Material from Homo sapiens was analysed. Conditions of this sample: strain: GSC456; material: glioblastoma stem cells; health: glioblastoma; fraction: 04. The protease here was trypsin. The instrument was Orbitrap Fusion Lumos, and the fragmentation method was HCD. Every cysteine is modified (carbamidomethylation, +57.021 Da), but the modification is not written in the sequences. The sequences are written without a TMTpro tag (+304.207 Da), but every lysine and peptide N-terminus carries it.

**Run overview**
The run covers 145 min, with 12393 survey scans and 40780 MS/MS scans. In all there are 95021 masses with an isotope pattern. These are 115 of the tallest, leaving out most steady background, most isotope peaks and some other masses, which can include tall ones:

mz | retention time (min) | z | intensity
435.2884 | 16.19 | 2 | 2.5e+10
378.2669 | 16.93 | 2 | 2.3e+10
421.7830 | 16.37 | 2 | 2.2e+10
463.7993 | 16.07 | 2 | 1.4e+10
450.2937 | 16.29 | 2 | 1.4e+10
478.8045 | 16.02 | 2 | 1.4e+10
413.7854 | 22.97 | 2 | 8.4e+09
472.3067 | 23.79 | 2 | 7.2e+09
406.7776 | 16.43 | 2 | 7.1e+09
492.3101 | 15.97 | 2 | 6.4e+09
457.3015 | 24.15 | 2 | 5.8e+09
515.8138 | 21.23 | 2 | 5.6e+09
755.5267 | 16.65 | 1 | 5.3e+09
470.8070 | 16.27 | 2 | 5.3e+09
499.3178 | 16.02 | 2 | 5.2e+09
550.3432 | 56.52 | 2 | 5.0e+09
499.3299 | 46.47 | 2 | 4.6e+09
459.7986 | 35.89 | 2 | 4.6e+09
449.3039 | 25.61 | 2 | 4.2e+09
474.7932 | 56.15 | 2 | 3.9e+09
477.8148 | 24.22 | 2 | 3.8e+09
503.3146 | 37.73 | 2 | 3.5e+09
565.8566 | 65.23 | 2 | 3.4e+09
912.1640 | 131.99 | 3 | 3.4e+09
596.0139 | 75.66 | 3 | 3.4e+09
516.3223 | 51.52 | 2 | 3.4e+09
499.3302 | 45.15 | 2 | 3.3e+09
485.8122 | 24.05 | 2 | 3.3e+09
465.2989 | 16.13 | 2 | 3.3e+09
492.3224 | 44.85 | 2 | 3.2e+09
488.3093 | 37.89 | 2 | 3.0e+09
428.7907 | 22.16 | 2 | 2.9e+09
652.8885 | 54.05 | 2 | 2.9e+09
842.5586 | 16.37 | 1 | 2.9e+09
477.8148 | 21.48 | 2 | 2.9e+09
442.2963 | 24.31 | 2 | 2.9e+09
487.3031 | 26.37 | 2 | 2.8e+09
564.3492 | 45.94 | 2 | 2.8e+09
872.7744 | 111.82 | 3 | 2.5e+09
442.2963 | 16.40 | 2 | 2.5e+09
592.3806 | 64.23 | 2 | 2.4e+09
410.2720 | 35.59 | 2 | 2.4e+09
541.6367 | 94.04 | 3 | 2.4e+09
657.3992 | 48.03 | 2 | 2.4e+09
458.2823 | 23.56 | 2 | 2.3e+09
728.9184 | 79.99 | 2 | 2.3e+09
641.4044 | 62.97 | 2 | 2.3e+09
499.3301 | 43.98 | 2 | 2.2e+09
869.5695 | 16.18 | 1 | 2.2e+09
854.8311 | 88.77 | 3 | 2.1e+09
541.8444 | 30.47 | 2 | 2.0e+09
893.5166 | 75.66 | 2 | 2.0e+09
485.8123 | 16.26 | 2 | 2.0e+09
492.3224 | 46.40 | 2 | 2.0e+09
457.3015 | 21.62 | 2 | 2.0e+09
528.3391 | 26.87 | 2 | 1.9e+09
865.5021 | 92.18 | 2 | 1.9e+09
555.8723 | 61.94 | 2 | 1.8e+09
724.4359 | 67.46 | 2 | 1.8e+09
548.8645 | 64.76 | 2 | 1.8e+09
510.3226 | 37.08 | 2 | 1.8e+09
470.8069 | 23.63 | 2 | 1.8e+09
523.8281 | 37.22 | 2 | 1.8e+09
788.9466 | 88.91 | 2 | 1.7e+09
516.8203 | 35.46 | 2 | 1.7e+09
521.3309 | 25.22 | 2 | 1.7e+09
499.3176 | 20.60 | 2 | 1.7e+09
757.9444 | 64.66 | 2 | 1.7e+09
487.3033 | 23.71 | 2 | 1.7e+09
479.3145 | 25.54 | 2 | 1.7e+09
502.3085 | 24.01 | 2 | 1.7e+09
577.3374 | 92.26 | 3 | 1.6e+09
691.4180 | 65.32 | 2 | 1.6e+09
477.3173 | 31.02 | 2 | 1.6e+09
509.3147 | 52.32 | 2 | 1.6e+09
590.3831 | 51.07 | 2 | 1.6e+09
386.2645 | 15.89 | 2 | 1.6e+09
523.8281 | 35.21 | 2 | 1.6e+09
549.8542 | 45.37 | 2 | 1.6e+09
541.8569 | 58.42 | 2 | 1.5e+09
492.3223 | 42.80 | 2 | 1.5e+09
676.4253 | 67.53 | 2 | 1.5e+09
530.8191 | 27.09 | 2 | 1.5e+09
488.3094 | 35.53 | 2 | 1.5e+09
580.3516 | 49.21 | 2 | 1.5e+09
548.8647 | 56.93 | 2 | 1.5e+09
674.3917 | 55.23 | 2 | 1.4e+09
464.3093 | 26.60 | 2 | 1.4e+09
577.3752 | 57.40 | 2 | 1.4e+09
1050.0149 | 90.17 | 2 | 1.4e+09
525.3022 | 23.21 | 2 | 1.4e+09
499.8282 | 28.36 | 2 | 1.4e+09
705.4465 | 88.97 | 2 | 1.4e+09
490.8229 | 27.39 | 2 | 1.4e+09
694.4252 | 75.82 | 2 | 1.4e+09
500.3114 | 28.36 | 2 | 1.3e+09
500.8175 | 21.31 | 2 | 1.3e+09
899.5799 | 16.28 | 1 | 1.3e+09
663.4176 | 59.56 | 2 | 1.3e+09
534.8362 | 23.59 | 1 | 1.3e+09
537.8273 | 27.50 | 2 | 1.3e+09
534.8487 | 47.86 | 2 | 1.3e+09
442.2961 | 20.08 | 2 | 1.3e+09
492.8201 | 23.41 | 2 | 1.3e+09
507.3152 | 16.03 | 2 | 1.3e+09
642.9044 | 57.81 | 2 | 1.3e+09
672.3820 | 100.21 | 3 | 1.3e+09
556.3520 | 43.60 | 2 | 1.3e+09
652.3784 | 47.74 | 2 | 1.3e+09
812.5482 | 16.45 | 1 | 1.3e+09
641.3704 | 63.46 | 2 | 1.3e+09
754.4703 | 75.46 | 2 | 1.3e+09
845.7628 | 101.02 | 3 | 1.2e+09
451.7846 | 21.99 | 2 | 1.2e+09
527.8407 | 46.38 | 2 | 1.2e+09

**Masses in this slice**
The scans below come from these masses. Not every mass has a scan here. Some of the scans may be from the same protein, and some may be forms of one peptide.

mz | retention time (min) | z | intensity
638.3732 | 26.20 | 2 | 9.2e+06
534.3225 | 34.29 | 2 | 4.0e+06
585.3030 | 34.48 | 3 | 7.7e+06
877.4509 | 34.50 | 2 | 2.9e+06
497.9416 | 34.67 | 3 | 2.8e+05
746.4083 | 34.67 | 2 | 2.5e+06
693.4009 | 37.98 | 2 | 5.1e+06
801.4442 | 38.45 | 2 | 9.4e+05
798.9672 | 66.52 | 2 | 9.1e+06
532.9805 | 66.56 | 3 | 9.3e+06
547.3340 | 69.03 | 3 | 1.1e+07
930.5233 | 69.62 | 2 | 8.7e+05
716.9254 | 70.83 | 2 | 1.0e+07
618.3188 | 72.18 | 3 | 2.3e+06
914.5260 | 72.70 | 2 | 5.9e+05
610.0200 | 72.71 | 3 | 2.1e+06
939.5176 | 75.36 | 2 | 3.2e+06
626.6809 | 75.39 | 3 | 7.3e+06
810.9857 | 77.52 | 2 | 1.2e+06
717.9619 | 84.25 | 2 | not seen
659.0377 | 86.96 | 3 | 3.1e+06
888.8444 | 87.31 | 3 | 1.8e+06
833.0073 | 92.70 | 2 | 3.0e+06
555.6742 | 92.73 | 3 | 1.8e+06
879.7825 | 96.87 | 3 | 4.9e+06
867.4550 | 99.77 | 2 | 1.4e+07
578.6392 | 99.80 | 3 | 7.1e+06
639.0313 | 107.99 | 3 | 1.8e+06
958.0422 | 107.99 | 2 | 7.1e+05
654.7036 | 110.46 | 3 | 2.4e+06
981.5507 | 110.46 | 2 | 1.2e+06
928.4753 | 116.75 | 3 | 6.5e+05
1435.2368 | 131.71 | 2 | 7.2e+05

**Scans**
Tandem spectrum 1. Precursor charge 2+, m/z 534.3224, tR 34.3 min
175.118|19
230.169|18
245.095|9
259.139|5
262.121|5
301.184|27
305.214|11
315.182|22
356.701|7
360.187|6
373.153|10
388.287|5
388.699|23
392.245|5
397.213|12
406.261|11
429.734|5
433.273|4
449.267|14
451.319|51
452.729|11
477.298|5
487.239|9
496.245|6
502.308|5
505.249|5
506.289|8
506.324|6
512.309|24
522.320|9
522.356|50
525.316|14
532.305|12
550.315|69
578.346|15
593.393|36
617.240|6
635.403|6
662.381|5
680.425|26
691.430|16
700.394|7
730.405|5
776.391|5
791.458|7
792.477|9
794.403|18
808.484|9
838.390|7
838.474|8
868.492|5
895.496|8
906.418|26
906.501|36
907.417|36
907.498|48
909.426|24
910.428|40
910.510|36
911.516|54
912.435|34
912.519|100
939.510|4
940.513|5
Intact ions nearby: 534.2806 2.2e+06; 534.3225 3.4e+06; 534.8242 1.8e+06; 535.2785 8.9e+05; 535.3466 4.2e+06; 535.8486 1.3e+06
Fragment ions:
175.118: y1 +R
662.381: y6
406.261: b1 +T
477.298: b2 +A
578.346: b3 +T
691.430: b4 +I
792.477: b5 +T
259.139: y2-NH3
360.187: y3-NH3
525.316: precursor-H2O^2
305.214: tag ion
Assignment: TATITTR
How sure: 90%
Source protein: E3 ubiquitin-protein ligase UBR4 (UBR4, Q5T4S7)

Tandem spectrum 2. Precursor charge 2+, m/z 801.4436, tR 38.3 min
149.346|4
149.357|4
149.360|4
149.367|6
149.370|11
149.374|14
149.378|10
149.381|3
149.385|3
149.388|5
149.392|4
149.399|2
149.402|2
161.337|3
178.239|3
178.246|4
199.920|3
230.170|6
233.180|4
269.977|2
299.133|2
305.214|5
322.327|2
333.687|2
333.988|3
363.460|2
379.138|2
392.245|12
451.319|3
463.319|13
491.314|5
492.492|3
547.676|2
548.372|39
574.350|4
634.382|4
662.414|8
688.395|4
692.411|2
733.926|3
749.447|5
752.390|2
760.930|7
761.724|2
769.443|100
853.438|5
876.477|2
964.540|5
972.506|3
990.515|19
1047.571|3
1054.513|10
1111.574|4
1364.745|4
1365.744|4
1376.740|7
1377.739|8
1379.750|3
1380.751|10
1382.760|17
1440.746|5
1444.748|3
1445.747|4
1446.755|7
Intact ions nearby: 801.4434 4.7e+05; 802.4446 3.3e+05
Fragment ions:
451.319: y1 +K
548.372: y2 +P
662.414: y3 +N
749.447: y4 +S
964.540: y6 +NT
1111.574: y7 +M[Oxidation]
392.245: b1 +S
491.314: b2 +V
752.390: b4 +M[Oxidation]N
853.438: b5 +T
1054.513: b7 +SN
1047.571: y7-CH4SO
574.350: b3-CH4SO
688.395: b4-CH4SO
876.477: b6-CH4SO
990.515: b7-CH4SO
463.319: a2
769.443: precursor-CH4SO^2
299.133: int. SNP
305.214: tag ion
Assignment: SVM[Oxidation]NTSNPK
How sure: 99%
Source protein: Probable phospholipid-transporting ATPase IIB (ATP9B, O43861)

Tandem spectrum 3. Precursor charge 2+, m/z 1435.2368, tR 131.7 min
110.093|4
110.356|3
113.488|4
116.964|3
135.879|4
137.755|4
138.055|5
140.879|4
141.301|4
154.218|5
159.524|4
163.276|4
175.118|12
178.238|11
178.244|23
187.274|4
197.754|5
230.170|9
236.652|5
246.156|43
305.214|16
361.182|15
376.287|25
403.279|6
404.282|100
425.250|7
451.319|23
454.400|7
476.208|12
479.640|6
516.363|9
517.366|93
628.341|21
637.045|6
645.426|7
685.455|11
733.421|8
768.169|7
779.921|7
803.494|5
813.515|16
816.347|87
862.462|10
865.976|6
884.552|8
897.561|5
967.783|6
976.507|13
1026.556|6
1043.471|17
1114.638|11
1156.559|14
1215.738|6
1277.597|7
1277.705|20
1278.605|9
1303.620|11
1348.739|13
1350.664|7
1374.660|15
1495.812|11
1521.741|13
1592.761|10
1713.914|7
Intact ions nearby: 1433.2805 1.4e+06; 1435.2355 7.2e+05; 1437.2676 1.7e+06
Fragment ions:
175.118: y1 +R
246.156: y2 +A
361.182: y3 +D
476.208: y4 +D
816.347: y7 +PQD
1043.471: y9 +QV
1156.559: y10 +I
1303.620: y11 +F
1374.660: y12 +A
1521.741: y13 +F
1592.761: y14 +A
404.282: b1 +V
517.366: b2 +L
685.455: b4 +PA
813.515: b5 +Q
884.552: b6 +A
1114.638: b8 +TE
1277.705: b9 +Y
1348.739: b10 +A
1495.812: b11 +F
1713.914: b13 +AF
376.287: a1
305.214: tag ion
Assignment: VLPAQATEYAFAFIQVPQDDDAR
How sure: 99%
Source protein: Staphylococcal nuclease domain-containing protein 1 (SND1, Q7KZF4)

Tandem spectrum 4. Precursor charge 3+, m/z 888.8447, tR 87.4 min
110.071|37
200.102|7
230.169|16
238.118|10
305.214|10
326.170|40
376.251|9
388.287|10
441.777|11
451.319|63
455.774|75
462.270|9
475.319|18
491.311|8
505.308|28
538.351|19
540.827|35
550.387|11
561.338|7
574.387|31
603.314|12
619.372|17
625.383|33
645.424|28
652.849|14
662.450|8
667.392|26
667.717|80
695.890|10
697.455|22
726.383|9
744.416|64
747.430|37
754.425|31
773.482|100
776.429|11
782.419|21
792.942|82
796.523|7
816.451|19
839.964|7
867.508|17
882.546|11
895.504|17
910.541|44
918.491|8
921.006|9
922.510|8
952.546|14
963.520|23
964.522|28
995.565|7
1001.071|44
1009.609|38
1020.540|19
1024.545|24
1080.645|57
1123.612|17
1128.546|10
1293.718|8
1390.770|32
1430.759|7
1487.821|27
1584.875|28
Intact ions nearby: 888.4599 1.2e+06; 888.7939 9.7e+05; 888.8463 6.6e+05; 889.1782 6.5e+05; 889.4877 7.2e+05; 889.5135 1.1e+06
Fragment ions:
451.319: y1 +K
667.392: y3 +SE
782.419: y4 +D
895.504: y5 +I
1024.545: y6 +E
1123.612: y7 +V
1293.718: y9 +GI
1390.770: y10 +P
695.890: y10^2
1487.821: y11 +P
744.416: y11^2
1584.875: y12 +P
792.942: y12^2
376.251: b1 +A
475.319: b2 +V
574.387: b3 +V
645.424: b4 +A
773.482: b5 +Q
910.541: b6 +H
455.774: b6^2
1009.609: b7 +V
505.308: b7^2
1080.645: b8 +A
540.827: b8^2
882.546: a6
200.102: int. AQ
462.270: int. PPPGI
561.338: int. PPPGIV
110.071: Imm-H
305.214: tag ion
Assignment: AVVAQHVAPPPGIVEIDSEK
How sure: 99%
Source protein: AT-rich interactive domain-containing protein 2 (ARID2, Q68CP9)

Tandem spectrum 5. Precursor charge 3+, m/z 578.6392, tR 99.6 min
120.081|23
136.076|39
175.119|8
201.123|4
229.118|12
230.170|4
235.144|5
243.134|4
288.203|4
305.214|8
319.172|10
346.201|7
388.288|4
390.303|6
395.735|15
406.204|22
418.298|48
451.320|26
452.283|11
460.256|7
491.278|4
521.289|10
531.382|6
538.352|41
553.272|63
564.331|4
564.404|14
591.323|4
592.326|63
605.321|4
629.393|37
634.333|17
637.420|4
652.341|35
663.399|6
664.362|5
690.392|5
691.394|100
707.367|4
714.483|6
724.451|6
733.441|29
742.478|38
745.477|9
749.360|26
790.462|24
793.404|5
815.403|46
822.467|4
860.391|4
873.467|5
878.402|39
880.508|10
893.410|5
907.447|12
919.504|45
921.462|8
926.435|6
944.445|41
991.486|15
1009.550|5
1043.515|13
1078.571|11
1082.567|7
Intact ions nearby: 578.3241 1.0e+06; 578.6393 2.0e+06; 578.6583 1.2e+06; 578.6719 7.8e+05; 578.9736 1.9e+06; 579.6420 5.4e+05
Fragment ions:
175.119: y1 +R
319.172: y3 +GS
406.204: y4 +S
553.272: y5 +F
652.341: y6 +V
815.403: y7 +Y
944.445: y8 +E
1043.515: y9 +V
521.289: b2 +SE
592.326: b3 +A
691.394: b4 +V
790.462: b5 +V
919.504: b6 +E
1082.567: b7 +Y
634.333: y6-H2O
926.435: y8-H2O
564.331: a3
663.399: a4
201.123: int. VE-CO
229.118: int. VE
120.081: Imm-F
136.076: Imm-Y
305.214: tag ion
Assignment: SEAVVEYVFSGSR
How sure: 99%
Source protein: Staphylococcal nuclease domain-containing protein 1 (SND1, Q7KZF4)

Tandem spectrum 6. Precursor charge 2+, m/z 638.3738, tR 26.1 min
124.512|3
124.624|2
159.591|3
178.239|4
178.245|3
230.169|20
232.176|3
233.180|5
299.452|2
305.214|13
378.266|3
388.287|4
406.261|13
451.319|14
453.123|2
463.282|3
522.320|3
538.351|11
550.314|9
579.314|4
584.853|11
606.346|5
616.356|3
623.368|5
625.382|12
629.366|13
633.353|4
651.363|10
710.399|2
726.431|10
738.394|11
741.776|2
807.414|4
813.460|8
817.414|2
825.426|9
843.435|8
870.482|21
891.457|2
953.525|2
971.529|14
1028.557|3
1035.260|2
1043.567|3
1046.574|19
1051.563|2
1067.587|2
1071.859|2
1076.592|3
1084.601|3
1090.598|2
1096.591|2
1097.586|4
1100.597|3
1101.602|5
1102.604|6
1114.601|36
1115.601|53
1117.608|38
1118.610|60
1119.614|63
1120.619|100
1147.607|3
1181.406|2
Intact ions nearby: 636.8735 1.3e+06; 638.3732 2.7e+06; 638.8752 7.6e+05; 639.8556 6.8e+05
Fragment ions:
451.319: y1 +K
538.351: y2 +S
625.382: y3 +S
726.431: y4 +T
813.460: y5 +S
870.482: y6 +G
406.261: b1 +T
463.282: b2 +G
550.314: b3 +S
651.363: b4 +T
738.394: b5 +S
825.426: b6 +S
633.353: b4-H2O
807.414: b6-H2O
378.266: a1
522.320: a3
623.368: a4
710.399: a5
629.366: precursor-H2O^2
305.214: tag ion
Assignment: TGSTSSK
How sure: 99%
Source protein: E3 ubiquitin-protein ligase UBR4 (UBR4, Q5T4S7)

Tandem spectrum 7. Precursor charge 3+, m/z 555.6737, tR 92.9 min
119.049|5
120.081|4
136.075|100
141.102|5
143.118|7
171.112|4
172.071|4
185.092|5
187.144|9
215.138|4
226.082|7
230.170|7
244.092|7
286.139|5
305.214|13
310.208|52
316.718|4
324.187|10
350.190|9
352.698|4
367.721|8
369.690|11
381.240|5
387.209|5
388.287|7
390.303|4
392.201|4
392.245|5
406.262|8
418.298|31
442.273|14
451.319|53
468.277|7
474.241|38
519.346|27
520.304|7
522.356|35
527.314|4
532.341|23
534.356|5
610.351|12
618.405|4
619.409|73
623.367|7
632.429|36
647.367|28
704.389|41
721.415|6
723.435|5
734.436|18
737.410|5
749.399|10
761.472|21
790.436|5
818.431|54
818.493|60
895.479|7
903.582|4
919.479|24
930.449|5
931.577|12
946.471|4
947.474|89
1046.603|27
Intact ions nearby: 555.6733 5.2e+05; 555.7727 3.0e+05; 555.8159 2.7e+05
Fragment ions:
451.319: y1 +K
522.356: y2 +A
619.409: y3 +P
310.208: y3^2
734.436: y4 +D
367.721: y4^2
406.262: b1 +T
519.346: b2 +I
632.429: b3 +L
761.472: b4 +E
818.493: b5 +G
931.577: b6 +I
1046.603: b7 +D
903.582: a6
286.139: int. GID
305.214: tag ion
Assignment: TILEGIDPAK
How sure: 99%
Source protein: Isoform 2 of Ankyrin repeat and KH domain-containing protein 1 (ANKHD1, Q8IWZ3-2) (or a close relative)

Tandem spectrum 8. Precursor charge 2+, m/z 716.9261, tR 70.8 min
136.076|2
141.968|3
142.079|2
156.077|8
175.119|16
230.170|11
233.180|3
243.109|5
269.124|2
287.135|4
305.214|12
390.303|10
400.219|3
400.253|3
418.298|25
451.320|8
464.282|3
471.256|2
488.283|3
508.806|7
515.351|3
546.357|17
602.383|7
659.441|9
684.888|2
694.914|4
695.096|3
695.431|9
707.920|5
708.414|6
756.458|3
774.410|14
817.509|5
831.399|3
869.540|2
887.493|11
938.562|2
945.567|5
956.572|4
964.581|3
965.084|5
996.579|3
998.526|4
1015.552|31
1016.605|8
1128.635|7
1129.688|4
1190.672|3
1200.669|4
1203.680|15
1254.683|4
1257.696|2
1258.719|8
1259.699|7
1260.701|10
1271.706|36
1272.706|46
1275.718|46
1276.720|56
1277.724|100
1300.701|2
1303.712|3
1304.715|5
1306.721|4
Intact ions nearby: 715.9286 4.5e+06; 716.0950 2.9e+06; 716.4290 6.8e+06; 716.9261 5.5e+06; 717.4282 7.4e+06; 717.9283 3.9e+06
Fragment ions:
175.119: y1 +R
488.283: y4 +AIE
774.410: y7 +GTQ
887.493: y8 +I
1015.552: y9 +Q
418.298: b1 +I
546.357: b2 +Q
659.441: b3 +I
817.509: b5 +GT
945.567: b6 +Q
1016.605: b7 +A
1129.688: b8 +I
287.135: y2-NH3
400.219: y3-NH3
471.256: y4-NH3
998.526: y9-NH3
390.303: a1
707.920: precursor-H2O^2
708.414: precursor-NH3^2
305.214: tag ion
Assignment: IQIGTQAIER
How sure: 99%
Source protein: E3 ubiquitin-protein ligase UBR4 (UBR4, Q5T4S7)

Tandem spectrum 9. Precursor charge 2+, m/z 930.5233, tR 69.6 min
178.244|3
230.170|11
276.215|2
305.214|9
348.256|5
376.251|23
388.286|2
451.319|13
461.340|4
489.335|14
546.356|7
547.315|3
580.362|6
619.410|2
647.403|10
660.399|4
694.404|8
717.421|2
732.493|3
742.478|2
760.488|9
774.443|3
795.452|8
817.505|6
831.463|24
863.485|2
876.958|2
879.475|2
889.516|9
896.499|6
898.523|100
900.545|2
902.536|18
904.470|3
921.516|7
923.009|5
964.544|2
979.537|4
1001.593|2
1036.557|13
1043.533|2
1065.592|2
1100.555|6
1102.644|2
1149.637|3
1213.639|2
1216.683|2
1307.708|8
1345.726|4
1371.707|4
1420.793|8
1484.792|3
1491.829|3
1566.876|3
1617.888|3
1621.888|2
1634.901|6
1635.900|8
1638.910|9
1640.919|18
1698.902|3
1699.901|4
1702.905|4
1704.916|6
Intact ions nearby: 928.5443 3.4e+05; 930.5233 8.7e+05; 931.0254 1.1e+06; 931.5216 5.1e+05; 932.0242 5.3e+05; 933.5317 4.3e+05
Fragment ions:
451.319: y1 +K
580.362: y2 +E
694.404: y3 +N
795.452: y4 +T
896.499: y5 +T
1043.533: y6 +M[Oxidation]
1100.555: y7 +G
1213.639: y8 +L
1371.707: y10 +GT
1484.792: y11 +L
376.251: b1 +A
489.335: b2 +L
546.356: b3 +G
647.403: b4 +T
760.488: b5 +L
817.505: b6 +G
964.544: b7 +M[Oxidation]
1065.592: b8 +T
879.475: y5-NH3
979.537: y6-CH4SO
1036.557: y7-CH4SO
1149.637: y8-CH4SO
1307.708: y10-CH4SO
1420.793: y11-CH4SO
742.478: b5-H2O
900.545: b7-CH4SO
1001.593: b8-CH4SO
1102.644: b9-CH4SO
1216.683: b10-CH4SO
1345.726: b11-CH4SO
348.256: a1
461.340: a2
619.410: a4
732.493: a5
898.523: precursor-CH4SO^2
921.516: precursor-H2O^2
305.214: tag ion
Assignment: ALGTLGM[Oxidation]TTNEK
How sure: 99%
Source protein: E3 ubiquitin-protein ligase UBR4 (UBR4, Q5T4S7)

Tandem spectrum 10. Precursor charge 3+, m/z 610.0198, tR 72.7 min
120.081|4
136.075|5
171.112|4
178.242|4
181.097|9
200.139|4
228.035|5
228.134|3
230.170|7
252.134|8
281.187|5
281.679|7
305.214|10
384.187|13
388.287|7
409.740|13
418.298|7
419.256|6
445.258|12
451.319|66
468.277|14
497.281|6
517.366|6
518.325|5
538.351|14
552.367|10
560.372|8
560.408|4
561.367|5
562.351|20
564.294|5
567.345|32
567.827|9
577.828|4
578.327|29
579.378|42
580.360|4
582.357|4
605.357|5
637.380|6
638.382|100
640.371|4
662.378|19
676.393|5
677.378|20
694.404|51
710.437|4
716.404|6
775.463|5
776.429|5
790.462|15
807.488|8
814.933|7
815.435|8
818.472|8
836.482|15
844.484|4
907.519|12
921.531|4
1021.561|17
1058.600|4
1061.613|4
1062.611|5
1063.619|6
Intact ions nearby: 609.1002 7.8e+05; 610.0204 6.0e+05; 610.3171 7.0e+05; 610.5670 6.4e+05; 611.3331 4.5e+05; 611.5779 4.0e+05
Fragment ions:
451.319: y1 +K
579.378: y2 +Q
694.404: y3 +D
807.488: y4 +L
921.531: y5 +N
468.277: b1 +Y
567.345: b2 +V
638.382: b3 +A
836.482: b5 +PT
907.519: b6 +A
1021.561: b7 +N
561.367: y2-H2O
562.351: y2-NH3
281.679: y2-NH3^2
676.393: y3-H2O
677.378: y3-NH3
790.462: y4-NH3
818.472: b5-H2O
171.112: int. VA
200.139: int. NL-CO
228.134: int. NL
384.187: int. PTAN
136.075: Imm-Y
305.214: tag ion
Assignment: YVAPTANLDQK
How sure: 99%
Source protein: Staphylococcal nuclease domain-containing protein 1 (SND1, Q7KZF4)

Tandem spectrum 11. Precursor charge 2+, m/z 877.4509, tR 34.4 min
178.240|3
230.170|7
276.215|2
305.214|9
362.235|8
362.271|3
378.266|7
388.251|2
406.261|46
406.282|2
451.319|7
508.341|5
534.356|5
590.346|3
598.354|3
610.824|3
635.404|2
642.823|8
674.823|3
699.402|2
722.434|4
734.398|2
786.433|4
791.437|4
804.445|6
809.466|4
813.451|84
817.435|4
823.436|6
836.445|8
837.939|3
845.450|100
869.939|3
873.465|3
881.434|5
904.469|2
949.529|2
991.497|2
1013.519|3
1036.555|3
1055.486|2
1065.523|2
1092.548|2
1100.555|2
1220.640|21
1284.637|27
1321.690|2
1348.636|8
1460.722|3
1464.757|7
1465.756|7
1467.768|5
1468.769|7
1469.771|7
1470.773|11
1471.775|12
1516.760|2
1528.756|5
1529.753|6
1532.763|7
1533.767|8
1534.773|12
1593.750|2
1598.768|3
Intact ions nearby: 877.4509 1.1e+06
Fragment ions:
451.319: y1 +K
598.354: y2 +M[Oxidation]
699.402: y3 +T
786.433: y4 +S
873.465: y5 +S
1348.636: y10
674.823: y10^2
406.261: b1 +T
590.346: b3 +PS
734.398: b5 +SG
881.434: b6 +M[Oxidation]
534.356: y2-CH4SO
635.404: y3-CH4SO
722.434: y4-CH4SO
809.466: y5-CH4SO
1013.519: y7-CH4SO
1100.555: y8-CH4SO
1284.637: y10-CH4SO
642.823: y10-CH4SO^2
817.435: b6-CH4SO
904.469: b7-CH4SO
991.497: b8-CH4SO
1092.548: b9-CH4SO
378.266: a1
845.450: precursor-CH4SO^2
305.214: tag ion
Assignment: TPSSGM[Oxidation]SSTM[Oxidation]K
How sure: 99%
Source protein: E3 ubiquitin-protein ligase UBR4 (UBR4, Q5T4S7)

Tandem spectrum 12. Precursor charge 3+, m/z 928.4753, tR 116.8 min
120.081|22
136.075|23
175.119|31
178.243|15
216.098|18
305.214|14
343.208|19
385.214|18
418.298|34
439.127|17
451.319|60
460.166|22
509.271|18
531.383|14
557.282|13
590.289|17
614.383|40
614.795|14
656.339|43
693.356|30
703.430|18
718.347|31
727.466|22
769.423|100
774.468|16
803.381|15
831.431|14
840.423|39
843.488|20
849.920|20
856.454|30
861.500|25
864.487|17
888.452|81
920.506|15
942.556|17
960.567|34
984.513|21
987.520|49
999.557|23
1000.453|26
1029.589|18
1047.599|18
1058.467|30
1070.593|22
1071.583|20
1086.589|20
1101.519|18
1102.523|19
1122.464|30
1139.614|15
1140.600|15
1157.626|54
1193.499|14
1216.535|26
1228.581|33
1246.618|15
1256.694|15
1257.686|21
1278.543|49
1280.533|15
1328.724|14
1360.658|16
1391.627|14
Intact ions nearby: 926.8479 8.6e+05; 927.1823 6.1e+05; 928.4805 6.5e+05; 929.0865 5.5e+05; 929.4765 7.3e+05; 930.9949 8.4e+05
Fragment ions:
175.119: y1 +R
999.557: y10
1070.593: y11 +A
1157.626: y12 +S
1256.694: y13 +V
509.271: b2 +GM[Oxidation]
656.339: b3 +F
769.423: b4 +L
856.454: b5 +S
984.513: b6 +Q
1228.581: b8 +ED
1139.614: y12-H2O
1140.600: y12-NH3
460.166: int. SQED
120.081: Imm-F
305.214: tag ion
Assignment: GM[Oxidation]FLSQEDVEAVSANATAAT[Dehydrated]TVLR
How sure: 10%
Competing matches: GM[Oxidation]FLSQEDVEAVSANAT[Dehydrated]AATTVLR, probability 10%; GM[Oxidation]FLSQEDVEAVSANATAATT[Dehydrated]VLR, probability 10%; anything else, probability 70%
These differ only in where the modification sits.
Source protein: REST corepressor 1 (RCOR1, Q9UKL0), if the peptide is right

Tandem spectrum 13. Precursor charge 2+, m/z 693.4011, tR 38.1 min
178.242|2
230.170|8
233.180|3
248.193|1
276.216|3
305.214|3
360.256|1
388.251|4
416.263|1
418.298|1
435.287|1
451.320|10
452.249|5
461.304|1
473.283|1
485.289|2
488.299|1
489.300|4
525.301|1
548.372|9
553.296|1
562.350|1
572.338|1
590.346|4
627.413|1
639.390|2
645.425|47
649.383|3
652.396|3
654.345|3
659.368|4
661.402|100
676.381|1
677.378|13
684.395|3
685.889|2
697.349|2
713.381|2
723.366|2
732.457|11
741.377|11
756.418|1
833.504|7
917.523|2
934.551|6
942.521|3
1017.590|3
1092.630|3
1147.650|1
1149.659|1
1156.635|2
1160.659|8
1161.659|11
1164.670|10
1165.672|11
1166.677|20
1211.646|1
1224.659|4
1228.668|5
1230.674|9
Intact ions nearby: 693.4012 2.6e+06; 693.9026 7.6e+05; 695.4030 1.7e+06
Fragment ions:
451.320: y1 +K
548.372: y2 +P
645.425: y3 +P
732.457: y4 +S
833.504: y5 +T
934.551: y6 +T
452.249: b1 +M[Oxidation]
553.296: b2 +T
654.345: b3 +T
741.377: b4 +S
627.413: y3-H2O
917.523: y6-NH3
489.300: b2-CH4SO
590.346: b3-CH4SO
677.378: b4-CH4SO
723.366: b4-H2O
525.301: a2
713.381: a4
661.402: precursor-CH4SO^2
684.395: precursor-H2O^2
305.214: tag ion
Assignment: M[Oxidation]TTSPPK
How sure: 99%
Source protein: E3 ubiquitin-protein ligase UBR4 (UBR4, Q5T4S7)

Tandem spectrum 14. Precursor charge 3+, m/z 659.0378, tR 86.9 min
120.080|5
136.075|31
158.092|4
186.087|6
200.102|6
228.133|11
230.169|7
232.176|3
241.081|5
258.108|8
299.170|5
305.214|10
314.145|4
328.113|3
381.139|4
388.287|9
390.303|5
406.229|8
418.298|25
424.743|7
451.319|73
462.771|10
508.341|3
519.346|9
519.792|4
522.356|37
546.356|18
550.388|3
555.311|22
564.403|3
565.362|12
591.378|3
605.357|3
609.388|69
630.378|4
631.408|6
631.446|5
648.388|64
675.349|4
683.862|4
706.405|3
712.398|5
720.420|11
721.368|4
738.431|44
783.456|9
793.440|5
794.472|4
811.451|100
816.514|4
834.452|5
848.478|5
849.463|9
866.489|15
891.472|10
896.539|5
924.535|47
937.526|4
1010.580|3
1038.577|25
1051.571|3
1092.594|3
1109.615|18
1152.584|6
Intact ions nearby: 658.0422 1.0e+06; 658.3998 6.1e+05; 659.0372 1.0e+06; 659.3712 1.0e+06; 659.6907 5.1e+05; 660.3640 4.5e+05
Fragment ions:
451.319: y1 +K
522.356: y2 +A
609.388: y3 +S
738.431: y4 +E
866.489: y5 +Q
937.526: y6 +A
1051.571: y7 +N
418.298: b1 +I
519.346: b2 +T
648.388: b3 +E
811.451: b4 +Y
924.535: b5 +L
1038.577: b6 +N
1109.615: b7 +A
591.378: y3-H2O
720.420: y4-H2O
848.478: y5-H2O
849.463: y5-NH3
424.743: y5-H2O^2
630.378: b3-H2O
793.440: b4-H2O
1092.594: b7-NH3
390.303: a1
783.456: a4
896.539: a5
1010.580: a6
158.092: int. NA-CO
186.087: int. NA
200.102: int. AQ
228.133: int. LN
258.108: int. QE
299.170: int. LNA
314.145: int. NAQ
136.075: Imm-Y
305.214: tag ion
Assignment: ITEYLNAQESAK
How sure: 99%
Source protein: Staphylococcal nuclease domain-containing protein 1 (SND1, Q7KZF4)

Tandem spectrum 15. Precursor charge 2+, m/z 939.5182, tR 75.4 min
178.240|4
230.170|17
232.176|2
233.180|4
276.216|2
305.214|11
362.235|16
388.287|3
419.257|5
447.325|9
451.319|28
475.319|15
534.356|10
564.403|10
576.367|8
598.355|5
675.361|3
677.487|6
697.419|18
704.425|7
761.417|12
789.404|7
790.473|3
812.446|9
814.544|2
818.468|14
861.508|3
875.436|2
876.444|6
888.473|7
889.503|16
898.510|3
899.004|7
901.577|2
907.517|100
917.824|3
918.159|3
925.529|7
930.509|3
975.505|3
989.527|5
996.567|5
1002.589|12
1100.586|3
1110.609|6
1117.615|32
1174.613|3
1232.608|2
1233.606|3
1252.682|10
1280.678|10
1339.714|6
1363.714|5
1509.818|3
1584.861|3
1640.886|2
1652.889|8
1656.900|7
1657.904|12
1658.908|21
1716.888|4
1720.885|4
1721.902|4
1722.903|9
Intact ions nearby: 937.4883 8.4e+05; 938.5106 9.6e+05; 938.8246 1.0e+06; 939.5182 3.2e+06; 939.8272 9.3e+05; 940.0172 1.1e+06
Fragment ions:
451.319: y1 +K
598.355: y2 +M[Oxidation]
761.417: y3 +Y
876.444: y4 +D
989.527: y5 +L
1174.613: y7 +NA
362.235: b1 +G
475.319: b2 +I
576.367: b3 +T
704.425: b4 +Q
818.468: b5 +N
889.503: b6 +A
1002.589: b7 +L
1117.615: b8 +D
1280.678: b9 +Y
534.356: y2-CH4SO
697.419: y3-CH4SO
812.446: y4-CH4SO
925.529: y5-CH4SO
996.567: y6-CH4SO
1110.609: y7-CH4SO
1339.714: y9-CH4SO
1100.586: b8-NH3
1363.714: b10-CH4SO
447.325: a2
790.473: a5
861.508: a6
1252.682: a9
907.517: precursor-CH4SO^2
930.509: precursor-H2O^2
305.214: tag ion
Assignment: GITQNALDYM[Oxidation]K
How sure: 99%
Source protein: E3 ubiquitin-protein ligase UBR4 (UBR4, Q5T4S7)

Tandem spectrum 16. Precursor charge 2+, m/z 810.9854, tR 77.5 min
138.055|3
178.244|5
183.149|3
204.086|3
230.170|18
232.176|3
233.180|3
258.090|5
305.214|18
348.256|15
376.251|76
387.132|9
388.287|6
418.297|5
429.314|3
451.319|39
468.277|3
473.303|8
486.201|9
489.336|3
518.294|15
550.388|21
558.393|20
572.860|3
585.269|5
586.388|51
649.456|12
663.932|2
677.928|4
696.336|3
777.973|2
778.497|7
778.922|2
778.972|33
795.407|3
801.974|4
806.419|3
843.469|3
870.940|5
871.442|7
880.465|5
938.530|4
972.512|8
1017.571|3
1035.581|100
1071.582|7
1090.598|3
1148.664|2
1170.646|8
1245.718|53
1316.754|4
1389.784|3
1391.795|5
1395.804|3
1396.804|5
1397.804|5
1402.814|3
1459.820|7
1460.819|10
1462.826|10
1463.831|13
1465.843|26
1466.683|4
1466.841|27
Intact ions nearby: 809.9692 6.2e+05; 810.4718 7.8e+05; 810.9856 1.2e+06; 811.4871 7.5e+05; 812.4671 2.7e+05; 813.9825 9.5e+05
Fragment ions:
451.319: y1 +K
550.388: y2 +V
649.456: y3 +V
778.497: y4 +E
938.530: y5 +C
1035.581: y6 +P
518.294: y6^2
1148.664: y7 +I
1245.718: y8 +P
376.251: b1 +A
473.303: b2 +P
586.388: b3 +I
843.469: b5 +PC
972.512: b6 +E
1071.582: b7 +V
1170.646: b8 +V
1017.571: y6-H2O
348.256: a1
558.393: a3
801.974: precursor-H2O^2
258.090: int. PC
387.132: int. PCE
486.201: int. PCEV
585.269: int. PCEVV
696.336: int. PIPCEV
305.214: tag ion
Assignment: APIPCEVVK
How sure: 99%
Source protein: AT-rich interactive domain-containing protein 2 (ARID2, Q68CP9)

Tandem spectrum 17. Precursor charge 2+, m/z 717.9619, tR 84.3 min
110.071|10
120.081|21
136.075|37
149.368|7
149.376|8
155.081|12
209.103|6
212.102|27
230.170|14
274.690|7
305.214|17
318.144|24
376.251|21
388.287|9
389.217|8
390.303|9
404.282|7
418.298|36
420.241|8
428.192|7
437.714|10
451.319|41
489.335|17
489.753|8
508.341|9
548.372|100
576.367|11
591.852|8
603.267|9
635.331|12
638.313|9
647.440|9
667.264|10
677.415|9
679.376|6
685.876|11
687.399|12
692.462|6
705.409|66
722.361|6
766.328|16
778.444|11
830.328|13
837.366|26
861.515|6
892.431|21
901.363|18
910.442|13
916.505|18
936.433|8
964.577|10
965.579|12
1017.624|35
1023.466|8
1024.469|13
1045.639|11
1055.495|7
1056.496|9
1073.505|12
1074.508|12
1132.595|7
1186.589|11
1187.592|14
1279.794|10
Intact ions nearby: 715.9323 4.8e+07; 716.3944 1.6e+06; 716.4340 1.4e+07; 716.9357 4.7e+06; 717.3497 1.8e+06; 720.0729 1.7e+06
Fragment ions:
451.319: y1 +K
692.462: y3 +IQ
1017.624: y6 +PEV
418.298: b1 +L
390.303: a1
305.214: tag ion
Assignment: LPEVIQK
How sure: 35%
Competing matches: anything else, probability 65%
Source protein: REST corepressor 1 (RCOR1, Q9UKL0), if the peptide is right

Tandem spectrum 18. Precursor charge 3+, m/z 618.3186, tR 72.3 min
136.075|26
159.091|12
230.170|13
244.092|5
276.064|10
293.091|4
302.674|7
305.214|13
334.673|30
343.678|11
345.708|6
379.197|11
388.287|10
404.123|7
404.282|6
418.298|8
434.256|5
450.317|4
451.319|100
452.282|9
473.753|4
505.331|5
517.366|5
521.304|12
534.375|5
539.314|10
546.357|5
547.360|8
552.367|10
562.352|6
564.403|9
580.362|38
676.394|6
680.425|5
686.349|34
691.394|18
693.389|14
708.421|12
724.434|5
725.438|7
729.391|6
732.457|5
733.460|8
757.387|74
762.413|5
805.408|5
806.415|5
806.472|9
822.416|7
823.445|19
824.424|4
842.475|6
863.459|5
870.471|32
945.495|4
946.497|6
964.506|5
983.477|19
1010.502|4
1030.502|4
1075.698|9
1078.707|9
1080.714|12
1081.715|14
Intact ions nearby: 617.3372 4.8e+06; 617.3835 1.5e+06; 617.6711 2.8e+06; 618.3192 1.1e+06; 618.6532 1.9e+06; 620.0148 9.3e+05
Fragment ions:
451.319: y1 +K
580.362: y2 +E
708.421: y3 +Q
823.445: y4 +D
983.477: y5 +C
452.282: b1 +F
539.314: b2 +S
686.349: b3 +M[Oxidation]
757.387: b4 +A
870.471: b5 +L
1030.502: b6 +C
562.352: y2-H2O
691.394: y3-NH3
345.708: y3-H2O^2
806.415: y4-NH3
521.304: b2-H2O
693.389: b4-CH4SO
806.472: b5-CH4SO
729.391: a4
842.475: a5
244.092: int. DQ
276.064: int. CD
404.123: int. CDQ
305.214: tag ion
Assignment: FSM[Oxidation]ALCDQEK
How sure: 99%
Source protein: Cytosolic phospholipase A2 (PLA2G4A, P47712)

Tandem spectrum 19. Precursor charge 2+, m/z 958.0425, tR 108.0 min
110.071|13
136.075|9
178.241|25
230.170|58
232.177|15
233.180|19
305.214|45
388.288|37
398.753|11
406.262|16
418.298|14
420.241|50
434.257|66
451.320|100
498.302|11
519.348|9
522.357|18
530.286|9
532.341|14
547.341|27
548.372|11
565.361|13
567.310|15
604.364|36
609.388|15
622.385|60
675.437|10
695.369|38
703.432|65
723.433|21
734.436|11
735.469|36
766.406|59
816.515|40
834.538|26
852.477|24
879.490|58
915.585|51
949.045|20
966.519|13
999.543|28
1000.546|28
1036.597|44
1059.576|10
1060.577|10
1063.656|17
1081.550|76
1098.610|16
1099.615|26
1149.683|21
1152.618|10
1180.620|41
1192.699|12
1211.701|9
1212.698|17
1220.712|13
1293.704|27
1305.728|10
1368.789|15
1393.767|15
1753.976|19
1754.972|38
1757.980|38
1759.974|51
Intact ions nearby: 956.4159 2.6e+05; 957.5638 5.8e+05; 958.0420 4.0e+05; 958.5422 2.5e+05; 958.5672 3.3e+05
Fragment ions:
451.320: y1 +K
565.361: y2 +N
622.385: y3 +G
735.469: y4 +I
834.538: y5 +V
1036.597: y7 +SD
1149.683: y8 +I
1220.712: y9 +A
420.241: b1 +D
567.310: b2 +F
695.369: b3 +Q
766.406: b4 +A
879.490: b5 +I
966.519: b6 +S
1081.550: b7 +D
1180.620: b8 +V
1293.704: b9 +I
1152.618: a8
949.045: precursor-H2O^2
305.214: tag ion
Assignment: DFQAISDVIGNK
How sure: 99%
Source protein: REST corepressor 1 (RCOR1, Q9UKL0)

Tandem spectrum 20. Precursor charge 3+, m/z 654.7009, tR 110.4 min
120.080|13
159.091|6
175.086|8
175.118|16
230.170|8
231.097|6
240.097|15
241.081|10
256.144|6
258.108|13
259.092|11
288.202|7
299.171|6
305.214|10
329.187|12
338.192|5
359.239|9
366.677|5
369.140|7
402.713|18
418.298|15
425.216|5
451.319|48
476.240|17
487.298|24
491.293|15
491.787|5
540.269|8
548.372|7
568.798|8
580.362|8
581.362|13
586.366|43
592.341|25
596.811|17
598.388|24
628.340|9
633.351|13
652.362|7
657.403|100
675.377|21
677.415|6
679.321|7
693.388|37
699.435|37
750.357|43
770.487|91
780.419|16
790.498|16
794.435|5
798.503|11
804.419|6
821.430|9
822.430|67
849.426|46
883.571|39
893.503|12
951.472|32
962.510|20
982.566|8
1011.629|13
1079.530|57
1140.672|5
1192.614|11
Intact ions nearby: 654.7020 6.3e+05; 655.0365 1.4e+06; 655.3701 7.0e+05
Fragment ions:
175.118: y1 +R
288.202: y2 +I
359.239: y3 +A
487.298: y4 +Q
586.366: y5 +V
657.403: y6 +A
770.487: y7 +L
883.571: y8 +L
1011.629: y9 +Q
1140.672: y10 +E
491.293: b1 +W
592.341: b2 +T
693.388: b3 +T
822.430: b4 +E
951.472: b5 +E
1079.530: b6 +Q
1192.614: b7 +L
675.377: b3-H2O
804.419: b4-H2O
794.435: a4
231.097: int. TE
240.097: int. EQ-H2O
241.081: int. EE-H2O
258.108: int. EQ
259.092: int. EE
299.171: int. AVQ
159.091: Imm-W
305.214: tag ion
Assignment: WTTEEQLLAVQAIR
How sure: 99%
Source protein: REST corepressor 1 (RCOR1, Q9UKL0)

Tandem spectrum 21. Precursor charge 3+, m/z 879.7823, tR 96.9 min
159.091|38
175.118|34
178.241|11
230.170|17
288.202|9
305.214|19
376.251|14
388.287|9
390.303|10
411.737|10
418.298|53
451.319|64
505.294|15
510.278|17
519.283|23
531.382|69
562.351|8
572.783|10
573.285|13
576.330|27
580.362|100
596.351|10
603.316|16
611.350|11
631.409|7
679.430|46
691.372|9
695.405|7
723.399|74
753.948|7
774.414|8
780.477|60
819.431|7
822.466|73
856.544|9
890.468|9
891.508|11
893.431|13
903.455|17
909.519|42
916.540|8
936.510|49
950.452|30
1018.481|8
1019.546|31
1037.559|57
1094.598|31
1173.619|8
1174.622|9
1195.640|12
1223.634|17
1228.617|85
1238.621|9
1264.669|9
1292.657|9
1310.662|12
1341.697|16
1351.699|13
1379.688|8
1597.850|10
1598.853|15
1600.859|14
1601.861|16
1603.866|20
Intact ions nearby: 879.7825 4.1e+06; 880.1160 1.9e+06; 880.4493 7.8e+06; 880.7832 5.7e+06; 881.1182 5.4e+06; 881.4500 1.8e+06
Fragment ions:
175.118: y1 +R
691.372: y6
819.431: y7 +Q
890.468: y8 +A
893.431: b5
950.452: b6 +G
1173.619: y11-CH4SO
159.091: Imm-W
305.214: tag ion
1174.622: y11-CH4SO M+1
Assignment: GWETDGPPAALSIM[Oxidation]AQSTSIQR at M+1
How sure: 80%
Competing matches: anything else, probability 20%
Source protein: E3 ubiquitin-protein ligase UBR4 (UBR4, Q5T4S7), if the peptide is right

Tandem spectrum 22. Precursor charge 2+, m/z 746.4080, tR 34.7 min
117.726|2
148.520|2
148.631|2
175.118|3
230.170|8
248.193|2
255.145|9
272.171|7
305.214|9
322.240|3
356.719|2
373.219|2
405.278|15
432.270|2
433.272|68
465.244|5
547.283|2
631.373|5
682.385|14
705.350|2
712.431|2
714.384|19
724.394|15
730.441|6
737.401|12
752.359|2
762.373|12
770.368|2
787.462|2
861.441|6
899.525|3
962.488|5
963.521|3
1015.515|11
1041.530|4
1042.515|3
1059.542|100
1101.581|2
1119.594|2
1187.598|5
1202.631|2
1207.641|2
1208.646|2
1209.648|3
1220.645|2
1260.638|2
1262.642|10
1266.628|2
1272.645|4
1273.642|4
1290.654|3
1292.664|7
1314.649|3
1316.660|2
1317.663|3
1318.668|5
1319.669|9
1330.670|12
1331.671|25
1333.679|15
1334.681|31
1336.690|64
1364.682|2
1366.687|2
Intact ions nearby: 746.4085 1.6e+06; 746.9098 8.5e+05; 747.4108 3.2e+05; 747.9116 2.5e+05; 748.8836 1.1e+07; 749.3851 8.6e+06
Fragment ions:
175.118: y1 +R
272.171: y2 +P
373.219: y3 +T
547.283: y5 +SS
705.350: y7 +GT
762.373: y8 +G
861.441: y9 +V
962.488: y10 +T
1059.542: y11 +P
433.272: b1 +Q
631.373: b3 +PT
730.441: b4 +V
787.462: b5 +G
1119.594: b9
1220.645: b10 +T
255.145: y2-NH3
1041.530: y11-H2O
1042.515: y11-NH3
712.431: b4-H2O
1101.581: b9-H2O
1202.631: b10-H2O
405.278: a1
737.401: precursor-H2O^2
305.214: tag ion
Assignment: QPTVGGTSSTPR
How sure: 99%
Source protein: AT-rich interactive domain-containing protein 2 (ARID2, Q68CP9)

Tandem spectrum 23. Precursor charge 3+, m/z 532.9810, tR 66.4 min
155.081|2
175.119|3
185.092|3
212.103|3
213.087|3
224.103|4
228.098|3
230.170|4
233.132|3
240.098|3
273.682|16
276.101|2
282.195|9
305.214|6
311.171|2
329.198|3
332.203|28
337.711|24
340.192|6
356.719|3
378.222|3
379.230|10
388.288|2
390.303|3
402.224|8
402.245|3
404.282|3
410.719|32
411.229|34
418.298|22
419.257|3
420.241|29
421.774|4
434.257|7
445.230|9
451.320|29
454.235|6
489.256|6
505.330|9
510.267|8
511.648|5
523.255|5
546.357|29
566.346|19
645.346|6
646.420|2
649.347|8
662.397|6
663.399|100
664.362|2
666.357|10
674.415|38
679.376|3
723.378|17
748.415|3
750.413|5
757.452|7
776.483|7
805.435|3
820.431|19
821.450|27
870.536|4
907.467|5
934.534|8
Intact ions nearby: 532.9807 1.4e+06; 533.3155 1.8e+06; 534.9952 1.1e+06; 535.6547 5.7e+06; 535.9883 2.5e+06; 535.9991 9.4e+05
Fragment ions:
451.320: y1 +K
566.346: y2 +D
663.399: y3 +P
332.203: y3^2
776.483: y4 +L
418.298: b1 +I
546.357: b2 +Q
674.415: b3 +Q
821.450: b4 +M[Oxidation]
934.534: b5 +L
757.452: b4-CH4SO
870.536: b5-CH4SO
390.303: a1
646.420: a3
511.648: precursor-CH4SO^3
185.092: int. PD-CO
213.087: int. PD
276.101: int. QM[Oxidation]
305.214: tag ion
Assignment: IQQM[Oxidation]LPDK
How sure: 99%
Source protein: REST corepressor 1 (RCOR1, Q9UKL0) (or a close relative)

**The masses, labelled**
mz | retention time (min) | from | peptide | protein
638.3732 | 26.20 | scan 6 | TGSTSSK | UBR4
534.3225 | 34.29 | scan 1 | TATITTR | UBR4
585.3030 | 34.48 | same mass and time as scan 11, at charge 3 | TPSSGM[Oxidation]SSTM[Oxidation]K | UBR4
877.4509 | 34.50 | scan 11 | TPSSGM[Oxidation]SSTM[Oxidation]K | UBR4
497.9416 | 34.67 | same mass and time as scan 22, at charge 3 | QPTVGGTSSTPR | ARID2
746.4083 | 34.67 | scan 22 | QPTVGGTSSTPR | ARID2
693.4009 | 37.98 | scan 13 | M[Oxidation]TTSPPK | UBR4
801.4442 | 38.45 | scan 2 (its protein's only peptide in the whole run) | SVM[Oxidation]NTSNPK | ATP9B (rests on one peptide)
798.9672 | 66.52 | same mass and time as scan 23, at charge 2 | IQQM[Oxidation]LPDK | RCOR1 (or a close relative)
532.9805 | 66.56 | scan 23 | IQQM[Oxidation]LPDK | RCOR1 (or a close relative)
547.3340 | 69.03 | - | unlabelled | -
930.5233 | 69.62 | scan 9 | ALGTLGM[Oxidation]TTNEK | UBR4
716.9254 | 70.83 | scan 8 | IQIGTQAIER | UBR4
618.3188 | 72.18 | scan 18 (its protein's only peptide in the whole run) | FSM[Oxidation]ALCDQEK | PLA2G4A (rests on one peptide)
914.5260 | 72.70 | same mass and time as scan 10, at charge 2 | YVAPTANLDQK | SND1
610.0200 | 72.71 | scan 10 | YVAPTANLDQK | SND1
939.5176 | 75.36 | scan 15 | GITQNALDYM[Oxidation]K | UBR4
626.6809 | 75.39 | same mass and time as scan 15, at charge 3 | GITQNALDYM[Oxidation]K | UBR4
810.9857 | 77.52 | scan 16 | APIPCEVVK | ARID2
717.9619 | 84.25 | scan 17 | LPEVIQK (only a guess) | RCOR1, if the peptide is right
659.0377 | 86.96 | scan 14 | ITEYLNAQESAK | SND1
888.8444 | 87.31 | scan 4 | AVVAQHVAPPPGIVEIDSEK | ARID2
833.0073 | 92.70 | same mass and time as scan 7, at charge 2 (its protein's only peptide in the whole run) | TILEGIDPAK | ANKHD1 (or a close relative) (rests on one peptide)
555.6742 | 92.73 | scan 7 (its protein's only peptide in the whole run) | TILEGIDPAK | ANKHD1 (or a close relative) (rests on one peptide)
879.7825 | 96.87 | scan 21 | GWETDGPPAALSIM[Oxidation]AQSTSIQR at M+1 (uncertain) | UBR4, if the peptide is right
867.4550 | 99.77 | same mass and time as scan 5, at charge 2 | SEAVVEYVFSGSR | SND1
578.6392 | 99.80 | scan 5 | SEAVVEYVFSGSR | SND1
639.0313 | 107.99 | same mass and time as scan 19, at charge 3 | DFQAISDVIGNK | RCOR1
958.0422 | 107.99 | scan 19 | DFQAISDVIGNK | RCOR1
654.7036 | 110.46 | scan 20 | WTTEEQLLAVQAIR | RCOR1
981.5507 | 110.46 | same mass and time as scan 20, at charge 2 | WTTEEQLLAVQAIR | RCOR1
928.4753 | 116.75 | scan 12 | GM[Oxidation]FLSQEDVEAVSANATAAT[Dehydrated]TVLR (only a guess) | RCOR1, if the peptide is right
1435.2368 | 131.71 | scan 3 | VLPAQATEYAFAFIQVPQDDDAR | SND1

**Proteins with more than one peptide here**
- Scans 1, 6, 8, 9, 11, 13 and 15: 7 peptides of E3 ubiquitin-protein ligase UBR4 (UBR4, Q5T4S7). These scans cover residues 360-366, 1471-1477, 1731-1741, 2274-2280, 2354-2363, 4686-4696 and 4803-4814 of its 5183 residues. Scan 21 may belong here too.
- Scans 3, 5, 10 and 14: 4 peptides of Staphylococcal nuclease domain-containing protein 1 (SND1, Q7KZF4). These scans cover residues 329-339, 527-539, 788-810 and 875-886 of its 910 residues.
- Scans 4, 16 and 22: 3 peptides of AT-rich interactive domain-containing protein 2 (ARID2, Q68CP9). These scans cover residues 503-522, 707-715 and 1717-1728 of its 1835 residues.
- Scans 19, 20 and 23: 3 peptides of REST corepressor 1 (RCOR1, Q9UKL0). These scans cover residues 217-224, 386-399 and 404-415 of its 485 residues. 1 of the peptides could also come from a close relative. Scans 12 and 17 may belong here too.